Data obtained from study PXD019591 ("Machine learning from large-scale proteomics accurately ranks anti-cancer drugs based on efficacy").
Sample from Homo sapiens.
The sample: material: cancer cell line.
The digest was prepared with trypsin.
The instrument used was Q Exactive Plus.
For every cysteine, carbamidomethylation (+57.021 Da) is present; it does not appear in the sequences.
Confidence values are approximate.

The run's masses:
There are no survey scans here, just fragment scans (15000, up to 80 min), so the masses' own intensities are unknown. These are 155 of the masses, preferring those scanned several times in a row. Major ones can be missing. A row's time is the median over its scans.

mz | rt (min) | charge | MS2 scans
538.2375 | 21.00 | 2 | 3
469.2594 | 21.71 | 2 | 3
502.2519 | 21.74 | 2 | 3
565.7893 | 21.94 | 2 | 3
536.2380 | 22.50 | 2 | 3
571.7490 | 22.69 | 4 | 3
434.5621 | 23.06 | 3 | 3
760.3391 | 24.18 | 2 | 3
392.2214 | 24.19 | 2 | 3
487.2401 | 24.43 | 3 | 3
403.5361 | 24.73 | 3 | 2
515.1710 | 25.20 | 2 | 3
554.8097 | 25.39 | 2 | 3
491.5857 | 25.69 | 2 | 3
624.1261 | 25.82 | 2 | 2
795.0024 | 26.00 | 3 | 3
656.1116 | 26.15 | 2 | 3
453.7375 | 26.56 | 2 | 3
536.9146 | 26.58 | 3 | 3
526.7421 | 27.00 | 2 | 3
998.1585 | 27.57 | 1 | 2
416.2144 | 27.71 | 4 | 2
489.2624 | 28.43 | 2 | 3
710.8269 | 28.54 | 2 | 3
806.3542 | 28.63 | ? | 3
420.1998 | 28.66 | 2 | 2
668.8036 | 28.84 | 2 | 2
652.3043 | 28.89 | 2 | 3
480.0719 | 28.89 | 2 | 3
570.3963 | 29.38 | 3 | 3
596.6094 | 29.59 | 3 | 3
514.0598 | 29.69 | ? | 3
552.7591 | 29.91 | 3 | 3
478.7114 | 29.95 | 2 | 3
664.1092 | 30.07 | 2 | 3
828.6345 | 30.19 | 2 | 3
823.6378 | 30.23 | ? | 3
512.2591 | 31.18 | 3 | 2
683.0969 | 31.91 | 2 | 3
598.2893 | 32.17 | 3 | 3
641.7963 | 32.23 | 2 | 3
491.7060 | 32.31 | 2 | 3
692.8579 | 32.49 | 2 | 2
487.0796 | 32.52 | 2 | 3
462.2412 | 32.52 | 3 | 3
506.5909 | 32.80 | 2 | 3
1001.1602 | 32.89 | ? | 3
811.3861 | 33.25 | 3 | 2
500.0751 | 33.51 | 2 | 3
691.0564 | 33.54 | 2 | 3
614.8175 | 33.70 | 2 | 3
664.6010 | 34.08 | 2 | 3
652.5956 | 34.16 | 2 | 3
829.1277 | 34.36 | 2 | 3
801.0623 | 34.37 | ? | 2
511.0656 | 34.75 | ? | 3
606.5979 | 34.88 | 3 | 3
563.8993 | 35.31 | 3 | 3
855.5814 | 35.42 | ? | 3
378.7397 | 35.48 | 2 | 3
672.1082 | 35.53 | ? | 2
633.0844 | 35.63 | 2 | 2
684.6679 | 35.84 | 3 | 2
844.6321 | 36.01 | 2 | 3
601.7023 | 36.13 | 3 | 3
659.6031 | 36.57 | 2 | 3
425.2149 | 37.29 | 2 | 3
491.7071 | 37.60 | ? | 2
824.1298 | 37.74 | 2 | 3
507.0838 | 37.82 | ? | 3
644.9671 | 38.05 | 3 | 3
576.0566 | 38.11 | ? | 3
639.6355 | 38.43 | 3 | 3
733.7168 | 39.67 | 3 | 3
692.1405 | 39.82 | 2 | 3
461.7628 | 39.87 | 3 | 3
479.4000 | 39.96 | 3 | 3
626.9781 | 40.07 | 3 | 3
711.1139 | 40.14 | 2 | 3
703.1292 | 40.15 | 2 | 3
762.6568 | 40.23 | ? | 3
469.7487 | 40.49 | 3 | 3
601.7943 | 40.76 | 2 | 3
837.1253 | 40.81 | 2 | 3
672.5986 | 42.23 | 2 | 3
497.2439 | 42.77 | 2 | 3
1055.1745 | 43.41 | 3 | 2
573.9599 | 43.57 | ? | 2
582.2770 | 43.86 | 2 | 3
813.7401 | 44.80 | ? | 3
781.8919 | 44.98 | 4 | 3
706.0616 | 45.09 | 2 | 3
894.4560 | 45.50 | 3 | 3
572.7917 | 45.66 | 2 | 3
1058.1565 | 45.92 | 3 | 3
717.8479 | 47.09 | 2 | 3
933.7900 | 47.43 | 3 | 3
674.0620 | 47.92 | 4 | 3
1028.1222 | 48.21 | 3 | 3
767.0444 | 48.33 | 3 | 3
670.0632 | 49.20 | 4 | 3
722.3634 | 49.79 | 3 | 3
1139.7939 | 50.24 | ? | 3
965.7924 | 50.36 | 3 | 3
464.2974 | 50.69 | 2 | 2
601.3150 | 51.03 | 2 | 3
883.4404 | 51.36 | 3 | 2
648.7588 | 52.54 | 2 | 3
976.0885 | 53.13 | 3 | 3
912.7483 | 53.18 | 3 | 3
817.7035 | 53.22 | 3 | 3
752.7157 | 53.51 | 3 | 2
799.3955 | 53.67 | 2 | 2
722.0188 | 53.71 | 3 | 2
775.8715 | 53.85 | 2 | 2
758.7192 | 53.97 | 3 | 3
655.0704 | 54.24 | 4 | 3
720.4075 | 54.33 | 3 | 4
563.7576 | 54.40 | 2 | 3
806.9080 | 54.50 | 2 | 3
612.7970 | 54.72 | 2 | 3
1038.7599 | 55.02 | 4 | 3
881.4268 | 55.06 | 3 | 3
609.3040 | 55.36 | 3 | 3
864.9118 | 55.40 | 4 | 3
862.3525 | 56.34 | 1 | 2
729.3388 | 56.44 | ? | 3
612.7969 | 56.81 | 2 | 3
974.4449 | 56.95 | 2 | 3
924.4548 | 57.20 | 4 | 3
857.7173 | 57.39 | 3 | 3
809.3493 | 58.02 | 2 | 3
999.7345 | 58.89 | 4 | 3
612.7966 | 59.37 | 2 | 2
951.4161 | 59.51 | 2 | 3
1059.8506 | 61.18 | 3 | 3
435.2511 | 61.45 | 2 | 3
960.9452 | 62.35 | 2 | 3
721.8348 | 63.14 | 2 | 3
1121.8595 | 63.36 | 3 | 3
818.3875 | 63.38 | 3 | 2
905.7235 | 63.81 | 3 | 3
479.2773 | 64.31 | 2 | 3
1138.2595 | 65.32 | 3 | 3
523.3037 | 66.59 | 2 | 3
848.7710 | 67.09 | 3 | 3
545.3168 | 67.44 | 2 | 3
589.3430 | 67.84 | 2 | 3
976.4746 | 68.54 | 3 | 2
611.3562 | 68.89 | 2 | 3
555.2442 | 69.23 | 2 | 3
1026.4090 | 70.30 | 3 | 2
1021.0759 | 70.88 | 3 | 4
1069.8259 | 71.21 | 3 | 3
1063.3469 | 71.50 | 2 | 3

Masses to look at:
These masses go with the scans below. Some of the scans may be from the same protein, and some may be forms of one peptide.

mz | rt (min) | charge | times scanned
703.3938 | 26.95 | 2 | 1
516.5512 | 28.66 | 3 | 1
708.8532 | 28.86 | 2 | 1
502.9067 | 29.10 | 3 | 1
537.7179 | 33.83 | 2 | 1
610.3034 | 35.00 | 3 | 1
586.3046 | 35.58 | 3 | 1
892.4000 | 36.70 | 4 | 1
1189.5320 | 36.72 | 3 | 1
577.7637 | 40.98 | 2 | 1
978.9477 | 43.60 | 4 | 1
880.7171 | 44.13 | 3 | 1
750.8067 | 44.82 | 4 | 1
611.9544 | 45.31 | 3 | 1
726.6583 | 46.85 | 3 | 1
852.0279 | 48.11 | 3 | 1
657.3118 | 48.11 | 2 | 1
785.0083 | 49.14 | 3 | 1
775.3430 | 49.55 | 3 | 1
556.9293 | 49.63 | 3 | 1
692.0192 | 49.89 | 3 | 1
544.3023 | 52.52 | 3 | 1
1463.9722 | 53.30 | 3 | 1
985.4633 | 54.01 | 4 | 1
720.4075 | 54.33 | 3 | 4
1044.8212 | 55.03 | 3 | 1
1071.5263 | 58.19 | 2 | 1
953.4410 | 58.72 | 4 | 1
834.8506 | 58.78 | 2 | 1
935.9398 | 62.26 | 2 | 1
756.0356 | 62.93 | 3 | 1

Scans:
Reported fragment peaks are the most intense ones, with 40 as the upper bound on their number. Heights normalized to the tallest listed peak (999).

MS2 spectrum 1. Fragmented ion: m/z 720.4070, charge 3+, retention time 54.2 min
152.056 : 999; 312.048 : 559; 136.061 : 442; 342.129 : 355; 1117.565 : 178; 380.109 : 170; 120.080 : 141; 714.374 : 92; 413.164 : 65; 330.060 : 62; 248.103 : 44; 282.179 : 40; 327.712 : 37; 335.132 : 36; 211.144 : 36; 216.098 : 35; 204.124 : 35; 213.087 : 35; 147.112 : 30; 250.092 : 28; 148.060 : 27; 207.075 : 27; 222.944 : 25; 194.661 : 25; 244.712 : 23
ID: no reliable match

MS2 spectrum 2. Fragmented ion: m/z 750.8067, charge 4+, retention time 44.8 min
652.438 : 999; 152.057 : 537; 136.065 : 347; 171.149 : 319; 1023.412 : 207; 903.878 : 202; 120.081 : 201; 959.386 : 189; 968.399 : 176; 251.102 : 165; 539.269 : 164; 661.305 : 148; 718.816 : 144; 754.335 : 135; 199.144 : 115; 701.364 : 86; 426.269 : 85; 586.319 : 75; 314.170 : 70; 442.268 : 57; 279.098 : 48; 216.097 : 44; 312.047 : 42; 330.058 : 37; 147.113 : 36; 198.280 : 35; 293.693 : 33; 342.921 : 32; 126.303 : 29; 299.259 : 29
ID: VVDYSQFQES[Phospho]DDADEDYGRDSGPPTK
Conf.: 80%
Could also be: VVDYS[Phospho]QFQESDDADEDYGRDSGPPTK - 5%; anything else - 15%
Same sequence; the site is what is uncertain.
Protein: Nuclear ubiquitous casein and cyclin-dependent kinase substrate 1 (NUCKS1, Q9H1E3)
Annotation, assuming the first: 120.081 [immonium F] | 147.113 [y1+] | 171.149 [a2+] | 199.144 [b2+] | 314.170 [b3+] | 442.268 [y4+] | 539.269 [y10++] | 586.319 [y6+] | 661.305 [y12++] | 718.816 [y13++] | 754.335 [y14++] | 903.878 [y17-H3PO4++] | 968.399 [y18-H3PO4++]

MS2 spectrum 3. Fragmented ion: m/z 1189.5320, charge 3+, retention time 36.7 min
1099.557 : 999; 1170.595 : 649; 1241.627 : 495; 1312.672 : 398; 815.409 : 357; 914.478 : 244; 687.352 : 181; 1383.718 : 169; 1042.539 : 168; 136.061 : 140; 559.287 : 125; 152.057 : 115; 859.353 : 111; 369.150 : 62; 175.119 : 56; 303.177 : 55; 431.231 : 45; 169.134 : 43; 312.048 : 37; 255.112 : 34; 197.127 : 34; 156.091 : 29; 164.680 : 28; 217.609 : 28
ID: GGAGGS[Phospho]PGSSSGSGSSREDSAPVATAAAAGQVQQQQQR
Conf.: 55%
Could also be: GGAGGSPGSS[Phospho]SGSGSSREDSAPVATAAAAGQVQQQQQR - 10%; GGAGGSPGS[Phospho]SSGSGSSREDSAPVATAAAAGQVQQQQQR - 10%; GGAGGSPGSSS[Phospho]GSGSSREDSAPVATAAAAGQVQQQQQR - 10%; anything else - 15%
Same sequence; the site is what is uncertain.
Protein: Protein phosphatase 1 regulatory subunit 14C (PPP1R14C, Q8TAE6), if the peptide is right
Annotation, assuming the first: 169.134 [int. PV-CO] | 175.119 [y1+] | 197.127 [int. PV] | 303.177 [y2+] | 369.150 [b6-H3PO4+] | 431.231 [y3+] | 559.287 [y4+] | 687.352 [y5+] | 815.409 [y6+] | 859.353 [b21-H3PO4++] | 914.478 [y7+] | 1042.539 [y8+] | 1099.557 [y9+] | 1170.595 [y10+] | 1241.627 [y11+] | 1312.672 [y12+]

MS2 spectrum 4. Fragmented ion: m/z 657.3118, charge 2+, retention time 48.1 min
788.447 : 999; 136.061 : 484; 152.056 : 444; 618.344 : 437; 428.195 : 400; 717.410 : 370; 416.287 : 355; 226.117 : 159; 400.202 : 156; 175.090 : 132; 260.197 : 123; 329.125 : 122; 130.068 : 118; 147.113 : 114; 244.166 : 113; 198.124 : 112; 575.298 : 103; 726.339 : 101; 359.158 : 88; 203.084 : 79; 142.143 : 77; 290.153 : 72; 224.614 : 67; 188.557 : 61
ID: MAS[Phospho]GVAVSDGVIK
Conf.: 99%
Protein: Cofilin-1 (CFL1, P23528)
Annotation: 147.113 [y1+] | 175.090 [a2+] | 203.084 [b2+] | 260.197 [y2+] | 329.125 [b4-H3PO4+] | 359.158 [int. VSDG] | 416.287 [y4+] | 428.195 [b5-H3PO4+] | 618.344 [y6+] | 717.410 [y7+] | 788.447 [y8+]

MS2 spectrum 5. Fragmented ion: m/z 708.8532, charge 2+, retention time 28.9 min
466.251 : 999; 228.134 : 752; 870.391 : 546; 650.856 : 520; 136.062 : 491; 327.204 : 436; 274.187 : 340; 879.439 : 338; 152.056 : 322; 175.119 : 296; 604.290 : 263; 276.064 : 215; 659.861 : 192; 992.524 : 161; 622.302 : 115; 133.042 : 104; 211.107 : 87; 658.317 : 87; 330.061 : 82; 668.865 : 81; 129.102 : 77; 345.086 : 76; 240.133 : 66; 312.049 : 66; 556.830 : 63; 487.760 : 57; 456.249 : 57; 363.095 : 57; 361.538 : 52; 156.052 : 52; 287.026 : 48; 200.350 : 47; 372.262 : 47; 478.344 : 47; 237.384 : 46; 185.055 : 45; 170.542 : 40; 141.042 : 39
ID: LNVLEKSS[Phospho]PGHR
Conf.: 85%
Could also be: LNVLEKS[Phospho]SPGHR - 15%
Same sequence; the site is what is uncertain.
Protein: Elongation factor 1-delta (EEF1D, P29692)
Annotation, assuming the first: 175.119 [y1+] | 211.107 [b2-NH3+] | 228.134 [b2+] | 327.204 [b3+] | 466.251 [y4+] | 622.302 [y6-H3PO4+] | 659.861 [precursor-H3PO4++] | 879.439 [y8-H3PO4+] | 992.524 [y9-H3PO4+]

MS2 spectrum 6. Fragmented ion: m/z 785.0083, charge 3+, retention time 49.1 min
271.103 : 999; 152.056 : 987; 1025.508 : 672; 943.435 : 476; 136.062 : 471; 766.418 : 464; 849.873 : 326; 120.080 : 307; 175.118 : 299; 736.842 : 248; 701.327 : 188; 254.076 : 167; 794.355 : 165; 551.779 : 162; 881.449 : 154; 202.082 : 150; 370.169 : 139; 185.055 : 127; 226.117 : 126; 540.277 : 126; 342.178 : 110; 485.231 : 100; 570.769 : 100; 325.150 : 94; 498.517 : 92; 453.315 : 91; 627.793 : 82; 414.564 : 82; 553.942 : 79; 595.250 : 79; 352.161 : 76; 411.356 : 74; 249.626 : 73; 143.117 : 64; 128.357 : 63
ID: SNS[Phospho]VGIQDAFNDGSDSTFQKR
Conf.: 98%
Protein: AT-rich interactive domain-containing protein 1A (ARID1A, O14497)
Annotation: 120.080 [immonium F] | 175.118 [y1+] | 185.055 [b2-NH3+] | 202.082 [b2+] | 271.103 [b3-H3PO4+] | 370.169 [b4-H3PO4+] | 540.277 [b6-H3PO4+] | 570.769 [y10++] | 627.793 [y11++] | 701.327 [y12++] | 736.842 [y13++] | 766.418 [y6+] | 794.355 [y14++] | 849.873 [y15-NH3++] | 881.449 [y7+] | 943.435 [y17++] | 1025.508 [y9+]

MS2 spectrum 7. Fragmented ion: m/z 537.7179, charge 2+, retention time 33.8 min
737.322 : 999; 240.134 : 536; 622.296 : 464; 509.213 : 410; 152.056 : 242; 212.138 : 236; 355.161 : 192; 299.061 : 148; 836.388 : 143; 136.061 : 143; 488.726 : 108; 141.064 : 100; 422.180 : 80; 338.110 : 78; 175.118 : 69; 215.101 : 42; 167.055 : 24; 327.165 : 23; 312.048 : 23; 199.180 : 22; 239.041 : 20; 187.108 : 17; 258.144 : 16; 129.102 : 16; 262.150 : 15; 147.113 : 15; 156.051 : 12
ID: S[Phospho]AVDLSCSR
Conf.: 99%
Protein: Plakophilin-3 (PKP3, Q9Y446)
Annotation: 141.064 [b2-H3PO4+] | 175.118 [y1+] | 187.108 [int. VD-CO] | 215.101 [int. VD] | 239.041 [b2+] | 240.134 [b3-H3PO4+] | 262.150 [y2+] | 338.110 [b3+] | 355.161 [b4-H3PO4+] | 422.180 [y3+] | 488.726 [precursor-H3PO4++] | 509.213 [y4+] | 622.296 [y5+] | 737.322 [y6+] | 836.388 [y7+]

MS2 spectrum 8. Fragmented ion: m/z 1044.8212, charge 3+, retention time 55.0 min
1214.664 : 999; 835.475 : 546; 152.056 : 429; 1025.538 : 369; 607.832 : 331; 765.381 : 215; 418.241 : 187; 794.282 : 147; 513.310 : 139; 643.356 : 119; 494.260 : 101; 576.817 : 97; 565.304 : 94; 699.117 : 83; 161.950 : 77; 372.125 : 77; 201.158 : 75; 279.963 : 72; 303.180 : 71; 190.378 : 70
ID: SVVES[Phospho]DQEEPPGLEAAEAPGPQPPQPLQR
Conf.: 30%
Could also be: S[Phospho]VVESDQEEPPGLEAAEAPGPQPPQPLQR - 30%; anything else - 40%
Same sequence; the site is what is uncertain.
Protein: Serine/threonine-protein kinase WNK2 (WNK2, Q9Y3S1), if the peptide is right
Annotation, assuming the first: 303.180 [y2+] | 418.241 [y7++] | 494.260 [int. PPGLE] | 513.310 [y4+] | 607.832 [y11++] | 643.356 [y12++] | 835.475 [y7+] | 1025.538 [y20++] | 1214.664 [y11+]

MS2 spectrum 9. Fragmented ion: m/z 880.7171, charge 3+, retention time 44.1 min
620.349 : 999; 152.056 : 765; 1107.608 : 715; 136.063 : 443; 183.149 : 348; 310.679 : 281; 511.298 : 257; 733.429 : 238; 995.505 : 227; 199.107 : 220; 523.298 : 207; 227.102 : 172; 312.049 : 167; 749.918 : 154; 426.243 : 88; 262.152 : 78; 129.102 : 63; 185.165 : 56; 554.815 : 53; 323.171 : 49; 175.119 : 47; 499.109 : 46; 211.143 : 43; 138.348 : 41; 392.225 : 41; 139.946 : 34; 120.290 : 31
ID: HAASYSSDSENQGSYS[Phospho]GVIPPPPGR
Conf.: 25%
Could also be: HAASYSSDSENQGSY[Phospho]SGVIPPPPGR - 15%; HAASYSSDSENQGS[Phospho]YSGVIPPPPGR - 5%; anything else - 55%
Same sequence; the site is what is uncertain.
Protein: RalBP1-associated Eps domain-containing protein 1 (REPS1, Q96D71), if the peptide is right
Annotation, assuming the first: 175.119 [y1+] | 262.152 [y5++] | 310.679 [y6++] | 426.243 [y4+] | 523.298 [y5+] | 620.349 [y6+] | 733.429 [y7+]

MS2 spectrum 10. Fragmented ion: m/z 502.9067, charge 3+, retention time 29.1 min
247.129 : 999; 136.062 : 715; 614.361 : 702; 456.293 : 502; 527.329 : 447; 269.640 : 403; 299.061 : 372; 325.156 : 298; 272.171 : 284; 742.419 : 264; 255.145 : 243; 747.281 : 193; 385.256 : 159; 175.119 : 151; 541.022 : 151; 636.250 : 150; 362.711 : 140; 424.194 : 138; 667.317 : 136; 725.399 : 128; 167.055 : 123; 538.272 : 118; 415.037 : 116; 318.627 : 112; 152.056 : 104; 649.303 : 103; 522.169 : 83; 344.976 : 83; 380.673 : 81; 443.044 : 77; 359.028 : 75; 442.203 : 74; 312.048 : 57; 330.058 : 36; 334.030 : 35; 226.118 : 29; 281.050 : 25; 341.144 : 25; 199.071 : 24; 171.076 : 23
ID: ESRS[Phospho]PQQSAALPR
Conf.: 60%
Could also be: ES[Phospho]RSPQQSAALPR - 40%
Same sequence; the site is what is uncertain.
Protein: Condensin-2 complex subunit H2 (NCAPH2, Q6IBW4)
Annotation, assuming the first: 175.119 [y1+] | 199.071 [b2-H2O+] | 226.118 [int. PQ] | 255.145 [y2-NH3+] | 272.171 [y2+] | 362.711 [y7-H2O++] | 385.256 [y3+] | 442.203 [b4-H3PO4+] | 456.293 [y4+] | 522.169 [b4-H2O+] | 527.329 [y5+] | 614.361 [y6+] | 667.317 [b6-H3PO4+] | 725.399 [y7-NH3+] | 742.419 [y7+] | 747.281 [b6-H2O+]

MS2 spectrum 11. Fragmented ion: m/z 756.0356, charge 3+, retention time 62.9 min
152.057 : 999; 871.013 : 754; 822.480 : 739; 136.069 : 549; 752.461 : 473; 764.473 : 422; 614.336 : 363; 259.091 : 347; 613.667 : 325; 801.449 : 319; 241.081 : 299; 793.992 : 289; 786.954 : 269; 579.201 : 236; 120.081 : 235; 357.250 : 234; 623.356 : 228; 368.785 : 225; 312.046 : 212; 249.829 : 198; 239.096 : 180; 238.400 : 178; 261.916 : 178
ID: EEAPAS[Phospho]PLRPLYPQIS[Phospho]PLK
Conf.: 60%
Could also be: anything else - 40%
Protein: Forkhead box protein K1 (FOXK1, P85037), if the peptide is right
Annotation: 241.081 [b2-H2O+] | 259.091 [b2+] | 357.250 [y3+] | 752.461 [y13-H3PO4++] | 764.473 [y7-H3PO4+] | 801.449 [y13++]

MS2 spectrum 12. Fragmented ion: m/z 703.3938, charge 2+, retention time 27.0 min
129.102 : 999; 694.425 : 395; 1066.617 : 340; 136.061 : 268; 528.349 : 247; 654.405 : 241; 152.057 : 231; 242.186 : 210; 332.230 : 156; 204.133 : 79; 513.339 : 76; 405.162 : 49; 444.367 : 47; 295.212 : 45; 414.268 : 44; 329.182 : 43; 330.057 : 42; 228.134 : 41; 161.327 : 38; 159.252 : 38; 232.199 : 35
ID: LKATVTPS[Phospho]PVKGK
Conf.: 98%
Protein: Nuclear ubiquitous casein and cyclin-dependent kinase substrate 1 (NUCKS1, Q9H1E3)
Annotation: 129.102 [y1-H2O+] | 204.133 [y2+] | 242.186 [b2+] | 295.212 [b3-H2O+] | 332.230 [y3+] | 414.268 [b4+] | 513.339 [b5+] | 528.349 [y5+] | 654.405 [precursor-H3PO4++] | 1066.617 [y11-H3PO4+]

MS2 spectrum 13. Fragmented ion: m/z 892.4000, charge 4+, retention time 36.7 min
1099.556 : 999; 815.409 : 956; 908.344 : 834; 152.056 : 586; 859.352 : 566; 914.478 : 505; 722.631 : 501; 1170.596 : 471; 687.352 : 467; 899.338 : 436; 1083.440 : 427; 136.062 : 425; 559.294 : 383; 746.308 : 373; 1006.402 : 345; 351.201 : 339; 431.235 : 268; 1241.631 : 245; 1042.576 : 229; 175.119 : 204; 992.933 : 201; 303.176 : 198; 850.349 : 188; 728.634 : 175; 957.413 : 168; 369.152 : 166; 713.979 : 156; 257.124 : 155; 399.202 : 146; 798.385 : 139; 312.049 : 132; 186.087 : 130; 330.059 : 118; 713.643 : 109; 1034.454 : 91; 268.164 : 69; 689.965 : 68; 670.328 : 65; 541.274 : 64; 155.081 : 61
ID: GGAGGS[Phospho]PGSSSGSGSSREDSAPVATAAAAGQVQQQQQR
Conf.: 65%
Could also be: GGAGGSPGS[Phospho]SSGSGSSREDSAPVATAAAAGQVQQQQQR - 5%; GGAGGSPGSS[Phospho]SGSGSSREDSAPVATAAAAGQVQQQQQR - 5%; GGAGGSPGSSS[Phospho]GSGSSREDSAPVATAAAAGQVQQQQQR - 5%; anything else - 20%
Same sequence; the site is what is uncertain.
Protein: Protein phosphatase 1 regulatory subunit 14C (PPP1R14C, Q8TAE6)
Annotation, assuming the first: 155.081 [int. PG] | 175.119 [y1+] | 186.087 [b3+] | 257.124 [int. QQ] | 268.164 [int. APV] | 303.176 [y2+] | 369.152 [b6-H3PO4+] | 431.235 [y3+] | 559.294 [y4+] | 670.328 [y5-NH3+] | 687.352 [y5+] | 798.385 [y6-NH3+] | 815.409 [y6+] | 859.352 [b21-H3PO4++] | 899.338 [b21-H2O++] | 908.344 [b21++] | 914.478 [y7+] | 957.413 [b23-H3PO4++] | 992.933 [b24-H3PO4++] | 1006.402 [b23++] | 1083.440 [b25-H2O++] | 1099.556 [y9+] | 1170.596 [y10+] | 1241.631 [y11+]

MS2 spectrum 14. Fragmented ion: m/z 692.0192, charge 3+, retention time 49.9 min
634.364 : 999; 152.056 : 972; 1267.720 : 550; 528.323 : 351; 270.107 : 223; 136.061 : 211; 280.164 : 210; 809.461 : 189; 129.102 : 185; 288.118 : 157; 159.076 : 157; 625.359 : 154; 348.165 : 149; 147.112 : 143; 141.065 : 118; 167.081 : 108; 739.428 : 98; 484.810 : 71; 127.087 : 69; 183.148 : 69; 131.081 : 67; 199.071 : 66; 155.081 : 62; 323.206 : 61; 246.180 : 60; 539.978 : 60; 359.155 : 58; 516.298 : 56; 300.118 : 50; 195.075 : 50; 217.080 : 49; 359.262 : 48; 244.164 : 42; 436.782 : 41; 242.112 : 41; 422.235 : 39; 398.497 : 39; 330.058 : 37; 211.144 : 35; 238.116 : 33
ID: ASEAAS[Phospho]PLPDSPGDKLVIVK
Conf.: 99%
Protein: Tensin-3 (TNS3, Q68CZ2)
Annotation: 127.087 [int. PG-CO] | 129.102 [y1-H2O+] | 131.081 [a2+] | 141.065 [b2-H2O+] | 147.112 [y1+] | 155.081 [int. PG] | 159.076 [b2+] | 183.148 [int. PL-CO] | 199.071 [int. SE-H2O] | 211.144 [int. PL] | 217.080 [int. SE] | 242.112 [int. SPG] | 246.180 [y2+] | 270.107 [b3-H2O+] | 288.118 [b3+] | 300.118 [int. PDS] | 359.155 [b4+] | 359.262 [y3+] | 484.810 [y9++] | 528.323 [y10++] | 625.359 [y12-H2O++] | 634.364 [y12++] | 739.428 [y14++] | 809.461 [y16-H3PO4++] | 1267.720 [y12+]

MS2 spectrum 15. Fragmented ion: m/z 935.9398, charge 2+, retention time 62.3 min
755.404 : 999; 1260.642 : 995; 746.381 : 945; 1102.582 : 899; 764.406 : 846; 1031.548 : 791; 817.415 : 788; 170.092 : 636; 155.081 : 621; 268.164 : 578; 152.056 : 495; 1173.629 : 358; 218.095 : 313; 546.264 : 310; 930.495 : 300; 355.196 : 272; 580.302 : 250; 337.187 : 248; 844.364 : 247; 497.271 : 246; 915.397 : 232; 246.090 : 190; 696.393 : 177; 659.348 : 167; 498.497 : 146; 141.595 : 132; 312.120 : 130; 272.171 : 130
ID: NMPGLSAATLASLGGTS[Phospho]SR
Conf.: 40%
Could also be: NMPGLSAATLASLGGTSS[Phospho]R - 40%; NMPGLSAATLASLGGT[Phospho]SSR - 20%
Same sequence; the site is what is uncertain.
Protein: Leucine-rich repeat flightless-interacting protein 1 (LRRFIP1, Q32MZ4)
Annotation, assuming the first: 155.081 [int. PG] | 218.095 [a2+] | 246.090 [b2+] | 268.164 [int. PGL] | 355.196 [int. PGLS] | 497.271 [int. PGLSAA] | 546.264 [y6-H3PO4+] | 659.348 [y7-H3PO4+] | 746.381 [y8-H3PO4+] | 764.406 [y17-H3PO4++] | 817.415 [y9-H3PO4+] | 844.364 [y8+] | 915.397 [y9+] | 930.495 [y10-H3PO4+] | 1031.548 [y11-H3PO4+] | 1102.582 [y12-H3PO4+] | 1173.629 [y13-H3PO4+] | 1260.642 [y14-H3PO4+]

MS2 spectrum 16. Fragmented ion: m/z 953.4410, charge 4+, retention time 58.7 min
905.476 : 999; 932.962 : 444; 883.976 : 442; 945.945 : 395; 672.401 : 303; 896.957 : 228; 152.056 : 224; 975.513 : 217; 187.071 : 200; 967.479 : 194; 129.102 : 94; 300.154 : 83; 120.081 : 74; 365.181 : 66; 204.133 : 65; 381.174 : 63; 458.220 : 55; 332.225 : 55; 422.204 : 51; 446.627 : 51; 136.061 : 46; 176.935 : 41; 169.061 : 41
ID: EGITGPPADSSKPIGPDDAIDALSSDFTCGS[Phospho]PTAAGKK
Conf.: 30%
Could also be: EGITGPPADSSKPIGPDDAIDALS[Phospho]SDFTCGSPTAAGKK - 5%; EGITGPPADSSKPIGPDDAIDALSS[Phospho]DFTCGSPTAAGKK - 5%; EGITGPPADSS[Phospho]KPIGPDDAIDALSSDFTCGSPTAAGKK - 5%; anything else - 55%
Same sequence; the site is what is uncertain.
Protein: Calpastatin (CAST, P20810), if the peptide is right
Annotation, assuming the first: 120.081 [immonium F] | 129.102 [y1-H2O+] | 169.061 [b2-H2O+] | 187.071 [b2+] | 300.154 [b3+] | 332.225 [y3+] | 458.220 [b5+] | 672.401 [y7+]

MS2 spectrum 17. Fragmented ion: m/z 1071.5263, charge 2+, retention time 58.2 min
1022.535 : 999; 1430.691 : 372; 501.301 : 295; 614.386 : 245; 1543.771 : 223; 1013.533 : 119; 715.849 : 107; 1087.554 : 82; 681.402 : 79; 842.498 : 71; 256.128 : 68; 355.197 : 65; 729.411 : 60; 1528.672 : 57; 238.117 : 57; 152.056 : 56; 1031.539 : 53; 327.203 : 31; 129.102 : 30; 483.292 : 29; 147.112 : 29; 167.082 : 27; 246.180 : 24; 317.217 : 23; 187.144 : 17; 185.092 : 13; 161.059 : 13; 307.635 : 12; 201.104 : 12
ID: TLQRLS[Phospho]SGFDDIDLPSAVK
Conf.: 60%
Could also be: TLQRLSS[Phospho]GFDDIDLPSAVK - 20%; T[Phospho]LQRLSSGFDDIDLPSAVK - 20%
Same sequence; the site is what is uncertain.
Protein: Plakophilin-3 (PKP3, Q9Y446)
Annotation, assuming the first: 129.102 [y1-H2O+] | 147.112 [y1+] | 167.082 [int. PS-H2O] | 185.092 [int. PS] | 187.144 [a2+] | 238.117 [int. PSA-H2O] | 246.180 [y2+] | 256.128 [int. PSA] | 317.217 [y3+] | 355.197 [int. PSAV] | 483.292 [y5-H2O+] | 501.301 [y5+] | 614.386 [y6+] | 681.402 [b6-H3PO4+] | 715.849 [b13-H3PO4++] | 729.411 [y7+] | 842.498 [y8+] | 1022.535 [precursor-H3PO4++] | 1087.554 [b10-H3PO4+] | 1430.691 [b13-H3PO4+] | 1528.672 [b13+] | 1543.771 [b14-H3PO4+]

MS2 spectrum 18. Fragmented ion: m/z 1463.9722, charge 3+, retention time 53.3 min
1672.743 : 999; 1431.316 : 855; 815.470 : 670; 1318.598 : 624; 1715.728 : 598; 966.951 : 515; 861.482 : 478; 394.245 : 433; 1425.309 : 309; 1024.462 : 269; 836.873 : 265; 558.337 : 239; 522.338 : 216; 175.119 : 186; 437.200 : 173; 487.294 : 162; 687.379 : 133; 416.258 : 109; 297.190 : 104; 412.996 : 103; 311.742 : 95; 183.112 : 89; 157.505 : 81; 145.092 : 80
ID: [Gln->pyro-Glu]-QVEPPAKKPATPAEDDEDDDIDLFGS[Phospho]DNEEEDKEAAQLR
Conf.: 90%
Protein: Elongation factor 1-delta (EEF1D, P29692)
Annotation: 175.119 [y1+] | 183.112 [a2+] | 297.190 [int. PAK] | 394.245 [int. PPAK] | 416.258 [y3+] | 437.200 [b4+] | 487.294 [y4+] | 522.338 [int. PPAKK] | 558.337 [y5+] | 687.379 [y6+] | 815.470 [y7+] | 836.873 [y15-H3PO4++] | 861.482 [b8+] | 966.951 [y17-H3PO4++] | 1024.462 [y18-H3PO4++] | 1431.316 [precursor-H3PO4+++] | 1672.743 [y15-H3PO4+]

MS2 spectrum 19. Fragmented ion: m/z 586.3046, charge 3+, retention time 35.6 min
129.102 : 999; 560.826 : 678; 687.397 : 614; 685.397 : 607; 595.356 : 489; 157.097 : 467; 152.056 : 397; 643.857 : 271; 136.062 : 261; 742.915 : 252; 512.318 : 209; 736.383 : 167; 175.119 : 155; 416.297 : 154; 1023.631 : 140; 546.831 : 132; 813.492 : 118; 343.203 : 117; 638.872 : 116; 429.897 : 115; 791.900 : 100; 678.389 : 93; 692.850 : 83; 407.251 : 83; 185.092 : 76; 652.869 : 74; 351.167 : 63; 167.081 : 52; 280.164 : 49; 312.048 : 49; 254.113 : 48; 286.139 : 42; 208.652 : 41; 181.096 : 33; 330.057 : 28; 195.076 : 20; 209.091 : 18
ID: GVEPSPS[Phospho]PIKPGDIKR
Conf.: 99%
Protein: Ubiquitin recognition factor in ER-associated degradation protein 1 (UFD1, Q92890)
Annotation: 129.102 [a2+] | 157.097 [b2+] | 167.081 [int. PS-H2O] | 175.119 [y1+] | 185.092 [int. PS] | 208.652 [y3++] | 286.139 [b3+] | 343.203 [y6++] | 407.251 [y7++] | 416.297 [y3+] | 512.318 [y9++] | 546.831 [y10-H3PO4++] | 595.356 [y11-H3PO4++] | 638.872 [y12-H3PO4++] | 685.397 [y6+] | 687.397 [y13-H3PO4++] | 736.383 [y13++] | 742.915 [b15-H3PO4++] | 791.900 [b15++] | 813.492 [y7+] | 1023.631 [y9+]

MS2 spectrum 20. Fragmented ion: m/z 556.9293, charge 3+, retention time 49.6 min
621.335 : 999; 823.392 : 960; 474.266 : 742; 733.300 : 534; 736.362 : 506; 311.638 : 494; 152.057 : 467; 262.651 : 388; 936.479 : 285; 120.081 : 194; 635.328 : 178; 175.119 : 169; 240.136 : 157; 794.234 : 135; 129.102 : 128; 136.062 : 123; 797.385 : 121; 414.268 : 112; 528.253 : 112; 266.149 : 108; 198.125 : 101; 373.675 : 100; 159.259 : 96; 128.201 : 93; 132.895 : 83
ID: SPRS[Phospho]PQLSDFGLER
Conf.: 50%
Could also be: S[Phospho]PRSPQLSDFGLER - 40%
Same sequence; the site is what is uncertain.
Protein: Spindle and kinetochore-associated protein 3 (SKA3, Q8IX90)
Annotation, assuming the first: 120.081 [immonium F] | 175.119 [y1+] | 474.266 [y4+] | 621.335 [y5+] | 635.328 [b6-H3PO4+] | 733.300 [b6+] | 736.362 [y6+] | 823.392 [y7+] | 936.479 [y8+]

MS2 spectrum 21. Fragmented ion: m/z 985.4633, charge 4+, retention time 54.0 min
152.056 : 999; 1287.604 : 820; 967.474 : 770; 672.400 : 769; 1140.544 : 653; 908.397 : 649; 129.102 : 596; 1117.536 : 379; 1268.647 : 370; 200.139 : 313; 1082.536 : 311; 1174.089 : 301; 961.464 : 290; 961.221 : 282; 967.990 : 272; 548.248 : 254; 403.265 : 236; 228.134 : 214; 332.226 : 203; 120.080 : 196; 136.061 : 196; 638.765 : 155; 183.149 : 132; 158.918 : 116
ID: KEGITGPPADSSKPIGPDDAIDALSSDFTCGS[Phospho]PTAAGKK
Conf.: 45%
Could also be: KEGITGPPADSSKPIGPDDAIDALS[Phospho]SDFTCGSPTAAGKK - 5%; KEGITGPPADSSKPIGPDDAIDALSS[Phospho]DFTCGSPTAAGKK - 5%; anything else - 45%
Same sequence; the site is what is uncertain.
Protein: Calpastatin (CAST, P20810), if the peptide is right
Annotation, assuming the first: 120.080 [immonium F] | 129.102 [y1-H2O+] | 332.226 [y3+] | 403.265 [y4+] | 672.400 [y7+] | 967.474 [b20++] | 1140.544 [b12+] | 1268.647 [b13+]

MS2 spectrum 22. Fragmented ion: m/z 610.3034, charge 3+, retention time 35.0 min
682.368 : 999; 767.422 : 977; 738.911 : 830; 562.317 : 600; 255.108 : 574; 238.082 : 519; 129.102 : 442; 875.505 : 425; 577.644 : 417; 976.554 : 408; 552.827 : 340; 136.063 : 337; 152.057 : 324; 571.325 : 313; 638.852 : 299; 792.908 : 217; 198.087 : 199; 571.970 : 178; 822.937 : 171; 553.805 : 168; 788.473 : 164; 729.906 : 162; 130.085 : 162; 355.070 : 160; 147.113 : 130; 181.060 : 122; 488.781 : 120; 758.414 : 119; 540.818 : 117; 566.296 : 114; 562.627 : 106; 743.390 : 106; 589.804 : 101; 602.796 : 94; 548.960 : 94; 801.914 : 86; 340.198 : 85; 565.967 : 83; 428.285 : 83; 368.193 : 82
ID: S[Phospho]QGLSGDKTSGFRPIAK
Conf.: 99%
Protein: Plakophilin-3 (PKP3, Q9Y446)
Annotation: 129.102 [y1-H2O+] | 130.085 [y1-NH3+] | 147.113 [y1+] | 198.087 [b2-H3PO4+] | 255.108 [b3-H3PO4+] | 368.193 [b4-H3PO4+] | 428.285 [y4+] | 488.781 [y9++] | 552.827 [y10++] | 577.644 [precursor-H3PO4+++] | 638.852 [y12++] | 682.368 [y13++] | 729.906 [y14-H2O++] | 738.911 [y14++] | 758.414 [y15-H2O++] | 767.422 [y15++] | 788.473 [y7+] | 792.908 [b16-H3PO4++] | 822.937 [y16-NH3++] | 875.505 [y8+] | 976.554 [y9+]

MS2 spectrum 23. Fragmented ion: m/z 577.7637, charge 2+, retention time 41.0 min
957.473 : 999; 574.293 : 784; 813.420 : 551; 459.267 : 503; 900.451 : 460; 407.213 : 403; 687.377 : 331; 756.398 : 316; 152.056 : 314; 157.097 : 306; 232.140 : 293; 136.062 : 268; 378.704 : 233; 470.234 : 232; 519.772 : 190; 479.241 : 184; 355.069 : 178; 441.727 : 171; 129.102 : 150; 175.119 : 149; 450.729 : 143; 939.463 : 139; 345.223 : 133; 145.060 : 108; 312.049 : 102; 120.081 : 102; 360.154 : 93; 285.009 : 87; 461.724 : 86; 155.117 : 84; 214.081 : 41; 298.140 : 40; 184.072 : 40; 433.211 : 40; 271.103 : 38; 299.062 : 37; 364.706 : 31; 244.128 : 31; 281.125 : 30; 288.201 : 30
ID: VGSGS[Phospho]LDNLGR
Conf.: 99%
Protein: Liprin-alpha-1 (PPFIA1, Q13136)
Annotation: 129.102 [a2+] | 145.060 [int. GS] | 157.097 [b2+] | 175.119 [y1+] | 232.140 [y2+] | 244.128 [b3+] | 345.223 [y3+] | 378.704 [y7-H3PO4++] | 407.213 [y8-H3PO4++] | 450.729 [y9-H3PO4++] | 459.267 [y4+] | 479.241 [y10-H3PO4++] | 574.293 [y5+] | 687.377 [y6+] | 756.398 [y7-H3PO4+] | 813.420 [y8-H3PO4+] | 900.451 [y9-H3PO4+] | 957.473 [y10-H3PO4+]

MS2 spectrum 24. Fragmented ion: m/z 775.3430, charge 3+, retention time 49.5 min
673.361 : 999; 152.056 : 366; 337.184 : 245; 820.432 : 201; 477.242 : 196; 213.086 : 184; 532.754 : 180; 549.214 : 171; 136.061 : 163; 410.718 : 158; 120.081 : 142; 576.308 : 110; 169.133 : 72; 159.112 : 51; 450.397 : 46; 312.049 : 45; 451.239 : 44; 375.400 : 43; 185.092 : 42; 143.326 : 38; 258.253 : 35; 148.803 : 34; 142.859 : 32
ID: GAPDPRVDDDS[Phospho]LGEFPVTNSR
Conf.: 60%
Could also be: anything else - 40%
Protein: Zinc finger protein ubi-d4 (DPF2, Q92785), if the peptide is right
Annotation: 120.081 [immonium F] | 185.092 [int. PD-CO] | 213.086 [int. PD] | 337.184 [y6++] | 410.718 [y7++] | 477.242 [y4+] | 576.308 [y5+] | 673.361 [y6+] | 820.432 [y7+]

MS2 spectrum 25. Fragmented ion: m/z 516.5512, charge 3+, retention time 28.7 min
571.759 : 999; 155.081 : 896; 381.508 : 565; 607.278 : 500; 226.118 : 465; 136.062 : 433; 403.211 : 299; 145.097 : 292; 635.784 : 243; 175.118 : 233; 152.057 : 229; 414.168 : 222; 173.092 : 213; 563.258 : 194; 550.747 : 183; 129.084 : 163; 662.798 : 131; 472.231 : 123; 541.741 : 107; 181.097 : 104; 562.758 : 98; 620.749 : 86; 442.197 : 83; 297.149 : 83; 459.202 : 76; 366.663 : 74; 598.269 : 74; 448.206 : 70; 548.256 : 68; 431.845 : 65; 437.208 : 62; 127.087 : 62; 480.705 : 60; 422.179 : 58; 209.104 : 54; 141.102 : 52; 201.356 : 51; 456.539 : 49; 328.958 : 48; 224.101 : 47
ID: no reliable match

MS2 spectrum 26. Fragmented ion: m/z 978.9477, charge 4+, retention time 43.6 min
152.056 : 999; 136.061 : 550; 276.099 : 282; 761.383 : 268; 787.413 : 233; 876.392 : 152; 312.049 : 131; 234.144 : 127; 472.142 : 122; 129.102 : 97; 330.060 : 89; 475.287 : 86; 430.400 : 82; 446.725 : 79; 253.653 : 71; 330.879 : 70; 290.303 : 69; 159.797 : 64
ID: NNKKPYVSLAQQMAPPS[Phospho]PSNSTPNSSSGSN[Deamidated]GNDQLSK
Conf.: 40%
Could also be: anything else - 60%
Protein: RNA-binding motif, single-stranded-interacting protein 2 (RBMS2, Q15434), if the peptide is right
Annotation: 129.102 [y1-H2O+] | 234.144 [y2+] | 475.287 [y4+] | 761.383 [y7+] | 787.413 [b14++] | 876.392 [y8+]

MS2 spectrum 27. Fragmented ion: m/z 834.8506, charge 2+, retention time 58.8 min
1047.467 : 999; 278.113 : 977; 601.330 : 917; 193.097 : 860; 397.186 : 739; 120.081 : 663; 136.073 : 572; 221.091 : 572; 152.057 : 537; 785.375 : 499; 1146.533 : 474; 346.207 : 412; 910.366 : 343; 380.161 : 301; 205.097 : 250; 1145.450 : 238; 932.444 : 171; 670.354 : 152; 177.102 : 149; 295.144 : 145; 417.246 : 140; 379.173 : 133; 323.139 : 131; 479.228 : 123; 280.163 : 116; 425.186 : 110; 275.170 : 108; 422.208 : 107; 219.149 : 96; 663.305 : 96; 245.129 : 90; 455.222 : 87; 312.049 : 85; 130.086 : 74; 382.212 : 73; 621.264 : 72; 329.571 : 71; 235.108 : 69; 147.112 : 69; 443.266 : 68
ID: GYGFVDFDS[Phospho]PSAAQK
Conf.: 99%
Protein: RNA-binding motif, single-stranded-interacting protein 2 (RBMS2, Q15434)
Annotation: 120.081 [immonium F] | 130.086 [y1-NH3+] | 136.073 [immonium Y] | 147.112 [y1+] | 177.102 [int. GF-CO] | 193.097 [a2+] | 205.097 [int. GF] | 221.091 [b2+] | 275.170 [y2+] | 278.113 [b3+] | 346.207 [y3+] | 397.186 [a4+] | 417.246 [y4+] | 425.186 [b4+] | 455.222 [int. PSAAQ] | 601.330 [y6+] | 621.264 [b6-H2O+] | 670.354 [y7-H3PO4+] | 785.375 [y8-H3PO4+] | 932.444 [y9-H3PO4+] | 1047.467 [y10-H3PO4+] | 1145.450 [y10+] | 1146.533 [y11-H3PO4+]

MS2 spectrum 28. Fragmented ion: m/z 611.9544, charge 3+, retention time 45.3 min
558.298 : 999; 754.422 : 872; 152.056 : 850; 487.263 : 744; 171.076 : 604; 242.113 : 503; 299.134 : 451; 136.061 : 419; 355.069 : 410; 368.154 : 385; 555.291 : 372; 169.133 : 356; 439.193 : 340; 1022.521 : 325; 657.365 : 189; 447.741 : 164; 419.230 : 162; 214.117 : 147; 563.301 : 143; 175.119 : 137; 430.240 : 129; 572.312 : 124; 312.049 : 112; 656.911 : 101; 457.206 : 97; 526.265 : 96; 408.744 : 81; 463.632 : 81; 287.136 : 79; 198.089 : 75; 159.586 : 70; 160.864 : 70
ID: [Acetyl]-AGAGSAAVSGAGT[Phospho]PVAGPTGR
Conf.: 99%
Protein: SNARE-associated protein Snapin (SNAPIN, O95295)
Annotation: 171.076 [b2+] | 175.119 [y1+] | 214.117 [a3+] | 242.113 [b3+] | 287.136 [int. AGSA] | 299.134 [b4+] | 368.154 [b5-H2O+] | 419.230 [y9-H3PO4++] | 430.240 [y4+] | 439.193 [b6-H2O+] | 447.741 [y10-H3PO4++] | 457.206 [b6+] | 487.263 [y5+] | 555.291 [y13-H3PO4++] | 558.298 [y6+] | 657.365 [y7+] | 754.422 [y8+]

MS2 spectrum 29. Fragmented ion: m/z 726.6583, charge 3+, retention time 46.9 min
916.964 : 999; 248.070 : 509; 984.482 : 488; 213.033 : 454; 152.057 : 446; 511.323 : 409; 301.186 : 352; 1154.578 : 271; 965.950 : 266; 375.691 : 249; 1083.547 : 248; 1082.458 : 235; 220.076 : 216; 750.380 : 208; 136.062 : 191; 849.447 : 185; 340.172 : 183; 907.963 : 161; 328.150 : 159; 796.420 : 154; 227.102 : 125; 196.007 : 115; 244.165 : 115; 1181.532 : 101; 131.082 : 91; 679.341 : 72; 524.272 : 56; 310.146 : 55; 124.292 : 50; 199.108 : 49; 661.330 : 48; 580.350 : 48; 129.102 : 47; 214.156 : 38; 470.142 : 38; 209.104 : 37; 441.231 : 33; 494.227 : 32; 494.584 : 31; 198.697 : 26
ID: SCPETLTHAVGMSES[Phospho]PIGPK
Conf.: 80%
Could also be: SCPETLTHAVGMS[Phospho]ESPIGPK - 10%
Same sequence; the site is what is uncertain.
Protein: Tensin-3 (TNS3, Q68CZ2)
Annotation, assuming the first: 129.102 [y1-H2O+] | 199.108 [int. PE-CO] | 209.104 [int. HA] | 220.076 [a2+] | 227.102 [int. PE] | 244.165 [y2+] | 248.070 [b2+] | 301.186 [y3+] | 328.150 [int. PET] | 441.231 [int. PETL] | 511.323 [y5+] | 679.341 [int. PETLTH] | 796.420 [y8-H3PO4+] | 916.964 [y18-H3PO4++] | 965.950 [y18++] | 984.482 [y10-H3PO4+] | 1082.458 [y10+] | 1083.547 [y11-H3PO4+] | 1154.578 [y12-H3PO4+] | 1181.532 [y11+]

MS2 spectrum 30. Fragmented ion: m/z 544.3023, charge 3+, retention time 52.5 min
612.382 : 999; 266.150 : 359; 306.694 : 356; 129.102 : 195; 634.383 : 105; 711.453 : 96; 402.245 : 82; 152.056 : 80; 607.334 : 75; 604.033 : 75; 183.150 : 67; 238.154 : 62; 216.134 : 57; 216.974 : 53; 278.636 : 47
ID: S[Phospho]PVVELSKVPLVQR
Conf.: 90%
Protein: Beta-adrenergic receptor kinase 1 (GRK2, P25098)
Annotation: 216.134 [int. SK] | 266.150 [b3-H3PO4+] | 306.694 [y5++] | 402.245 [y3+] | 612.382 [y5+] | 634.383 [y11++] | 711.453 [y6+]

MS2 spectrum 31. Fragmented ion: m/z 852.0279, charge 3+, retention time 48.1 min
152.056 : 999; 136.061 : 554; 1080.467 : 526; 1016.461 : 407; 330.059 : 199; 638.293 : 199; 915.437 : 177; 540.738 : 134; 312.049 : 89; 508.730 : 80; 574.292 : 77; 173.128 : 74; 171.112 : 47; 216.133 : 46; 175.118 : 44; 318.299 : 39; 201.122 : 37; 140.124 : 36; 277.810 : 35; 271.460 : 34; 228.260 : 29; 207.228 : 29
ID: SLS[Phospho]KSDSDLLTCSPTEDATM[Oxidation]GSR
Conf.: 15%
Could also be: SLSKS[Phospho]DSDLLTCSPTEDATM[Oxidation]GSR - 15%; SLSKSDS[Phospho]DLLTCSPTEDATM[Oxidation]GSR - 15%; SLSKSDSDLLTCS[Phospho]PTEDATM[Oxidation]GSR - 5%; anything else - 50%
Same sequence; the site is what is uncertain.
Protein: Ankyrin repeat and SAM domain-containing protein 1A (ANKS1A, Q92625), if the peptide is right
Annotation, assuming the first: 173.128 [a2+] | 175.118 [y1+] | 201.122 [b2+] | 540.738 [y10++] | 574.292 [y6-CH4SO+] | 638.293 [y6+] | 915.437 [b9-H3PO4+] | 1016.461 [y10-CH4SO+] | 1080.467 [y10+]

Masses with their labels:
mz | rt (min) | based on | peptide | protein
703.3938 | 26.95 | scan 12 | LKATVTPS[Phospho]PVKGK | NUCKS1
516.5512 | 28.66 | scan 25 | unknown | -
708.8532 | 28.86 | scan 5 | LNVLEKSS[Phospho]PGHR (site uncertain) | EEF1D
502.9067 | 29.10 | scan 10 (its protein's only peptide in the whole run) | ESRS[Phospho]PQQSAALPR (site uncertain) | NCAPH2 (rests on one peptide)
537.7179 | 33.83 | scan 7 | S[Phospho]AVDLSCSR | PKP3
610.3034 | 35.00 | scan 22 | S[Phospho]QGLSGDKTSGFRPIAK | PKP3
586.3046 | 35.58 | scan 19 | GVEPSPS[Phospho]PIKPGDIKR | UFD1
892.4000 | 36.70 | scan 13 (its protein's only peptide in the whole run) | GGAGGS[Phospho]PGSSSGSGSSREDSAPVATAAAAGQVQQQQQR (site uncertain) | PPP1R14C (rests on one peptide)
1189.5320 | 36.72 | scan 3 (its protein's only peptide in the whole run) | GGAGGS[Phospho]PGSSSGSGSSREDSAPVATAAAAGQVQQQQQR (uncertain) | PPP1R14C, if the peptide is right (rests on one peptide)
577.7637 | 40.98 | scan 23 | VGSGS[Phospho]LDNLGR | PPFIA1
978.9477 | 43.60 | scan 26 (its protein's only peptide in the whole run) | NNKKPYVSLAQQMAPPS[Phospho]PSNSTPNSSSGSN[Deamidated]GNDQLSK (only a guess) | RBMS2, if the peptide is right (rests on one peptide)
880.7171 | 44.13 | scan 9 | HAASYSSDSENQGSYS[Phospho]GVIPPPPGR (only a guess) | REPS1, if the peptide is right
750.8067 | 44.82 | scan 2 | VVDYSQFQES[Phospho]DDADEDYGRDSGPPTK (site uncertain) | NUCKS1
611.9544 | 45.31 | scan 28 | [Acetyl]-AGAGSAAVSGAGT[Phospho]PVAGPTGR | SNAPIN
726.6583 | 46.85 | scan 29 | SCPETLTHAVGMSES[Phospho]PIGPK (site uncertain) | TNS3
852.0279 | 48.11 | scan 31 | SLS[Phospho]KSDSDLLTCSPTEDATM[Oxidation]GSR (only a guess) | ANKS1A, if the peptide is right
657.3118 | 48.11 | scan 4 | MAS[Phospho]GVAVSDGVIK | CFL1
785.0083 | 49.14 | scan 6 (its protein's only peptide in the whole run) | SNS[Phospho]VGIQDAFNDGSDSTFQKR | ARID1A (rests on one peptide)
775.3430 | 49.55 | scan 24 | GAPDPRVDDDS[Phospho]LGEFPVTNSR (uncertain) | DPF2, if the peptide is right
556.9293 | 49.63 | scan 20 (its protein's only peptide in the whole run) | SPRS[Phospho]PQLSDFGLER (site uncertain) | SKA3 (rests on one peptide)
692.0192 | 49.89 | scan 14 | ASEAAS[Phospho]PLPDSPGDKLVIVK | TNS3
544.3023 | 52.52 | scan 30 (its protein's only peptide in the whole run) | S[Phospho]PVVELSKVPLVQR | GRK2 (rests on one peptide)
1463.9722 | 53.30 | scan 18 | [Gln->pyro-Glu]-QVEPPAKKPATPAEDDEDDDIDLFGS[Phospho]DNEEEDKEAAQLR | EEF1D
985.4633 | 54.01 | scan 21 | KEGITGPPADSSKPIGPDDAIDALSSDFTCGS[Phospho]PTAAGKK (only a guess) | CAST, if the peptide is right
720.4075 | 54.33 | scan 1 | unknown | -
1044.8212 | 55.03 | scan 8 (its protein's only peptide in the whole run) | SVVES[Phospho]DQEEPPGLEAAEAPGPQPPQPLQR (only a guess) | WNK2, if the peptide is right (rests on one peptide)
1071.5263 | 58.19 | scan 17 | TLQRLS[Phospho]SGFDDIDLPSAVK (site uncertain) | PKP3
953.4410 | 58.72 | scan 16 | EGITGPPADSSKPIGPDDAIDALSSDFTCGS[Phospho]PTAAGKK (only a guess) | CAST, if the peptide is right
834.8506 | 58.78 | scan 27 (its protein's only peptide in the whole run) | GYGFVDFDS[Phospho]PSAAQK | RBMS2 (rests on one peptide)
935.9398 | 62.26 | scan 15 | NMPGLSAATLASLGGTS[Phospho]SR (site uncertain) | LRRFIP1
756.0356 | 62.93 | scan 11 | EEAPAS[Phospho]PLRPLYPQIS[Phospho]PLK (uncertain) | FOXK1, if the peptide is right

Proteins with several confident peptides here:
- Scans 2 and 12: 2 peptides of Nuclear ubiquitous casein and cyclin-dependent kinase substrate 1 (NUCKS1, Q9H1E3). These scans cover residues 10-35 and 174-186 of its 243 residues.
- Scans 5 and 18: 2 peptides of Elongation factor 1-delta (EEF1D, P29692). These scans cover residues 112-123 and 137-175 of its 281 residues.
- Scans 7, 17 and 22: 3 peptides of Plakophilin-3 (PKP3, Q9Y446). These scans cover residues 95-111, 123-131 and 308-326 of its 797 residues.
- Scans 14 and 29: 2 peptides of Tensin-3 (TNS3, Q68CZ2). These scans cover residues 887-906 and 1144-1163 of its 1445 residues.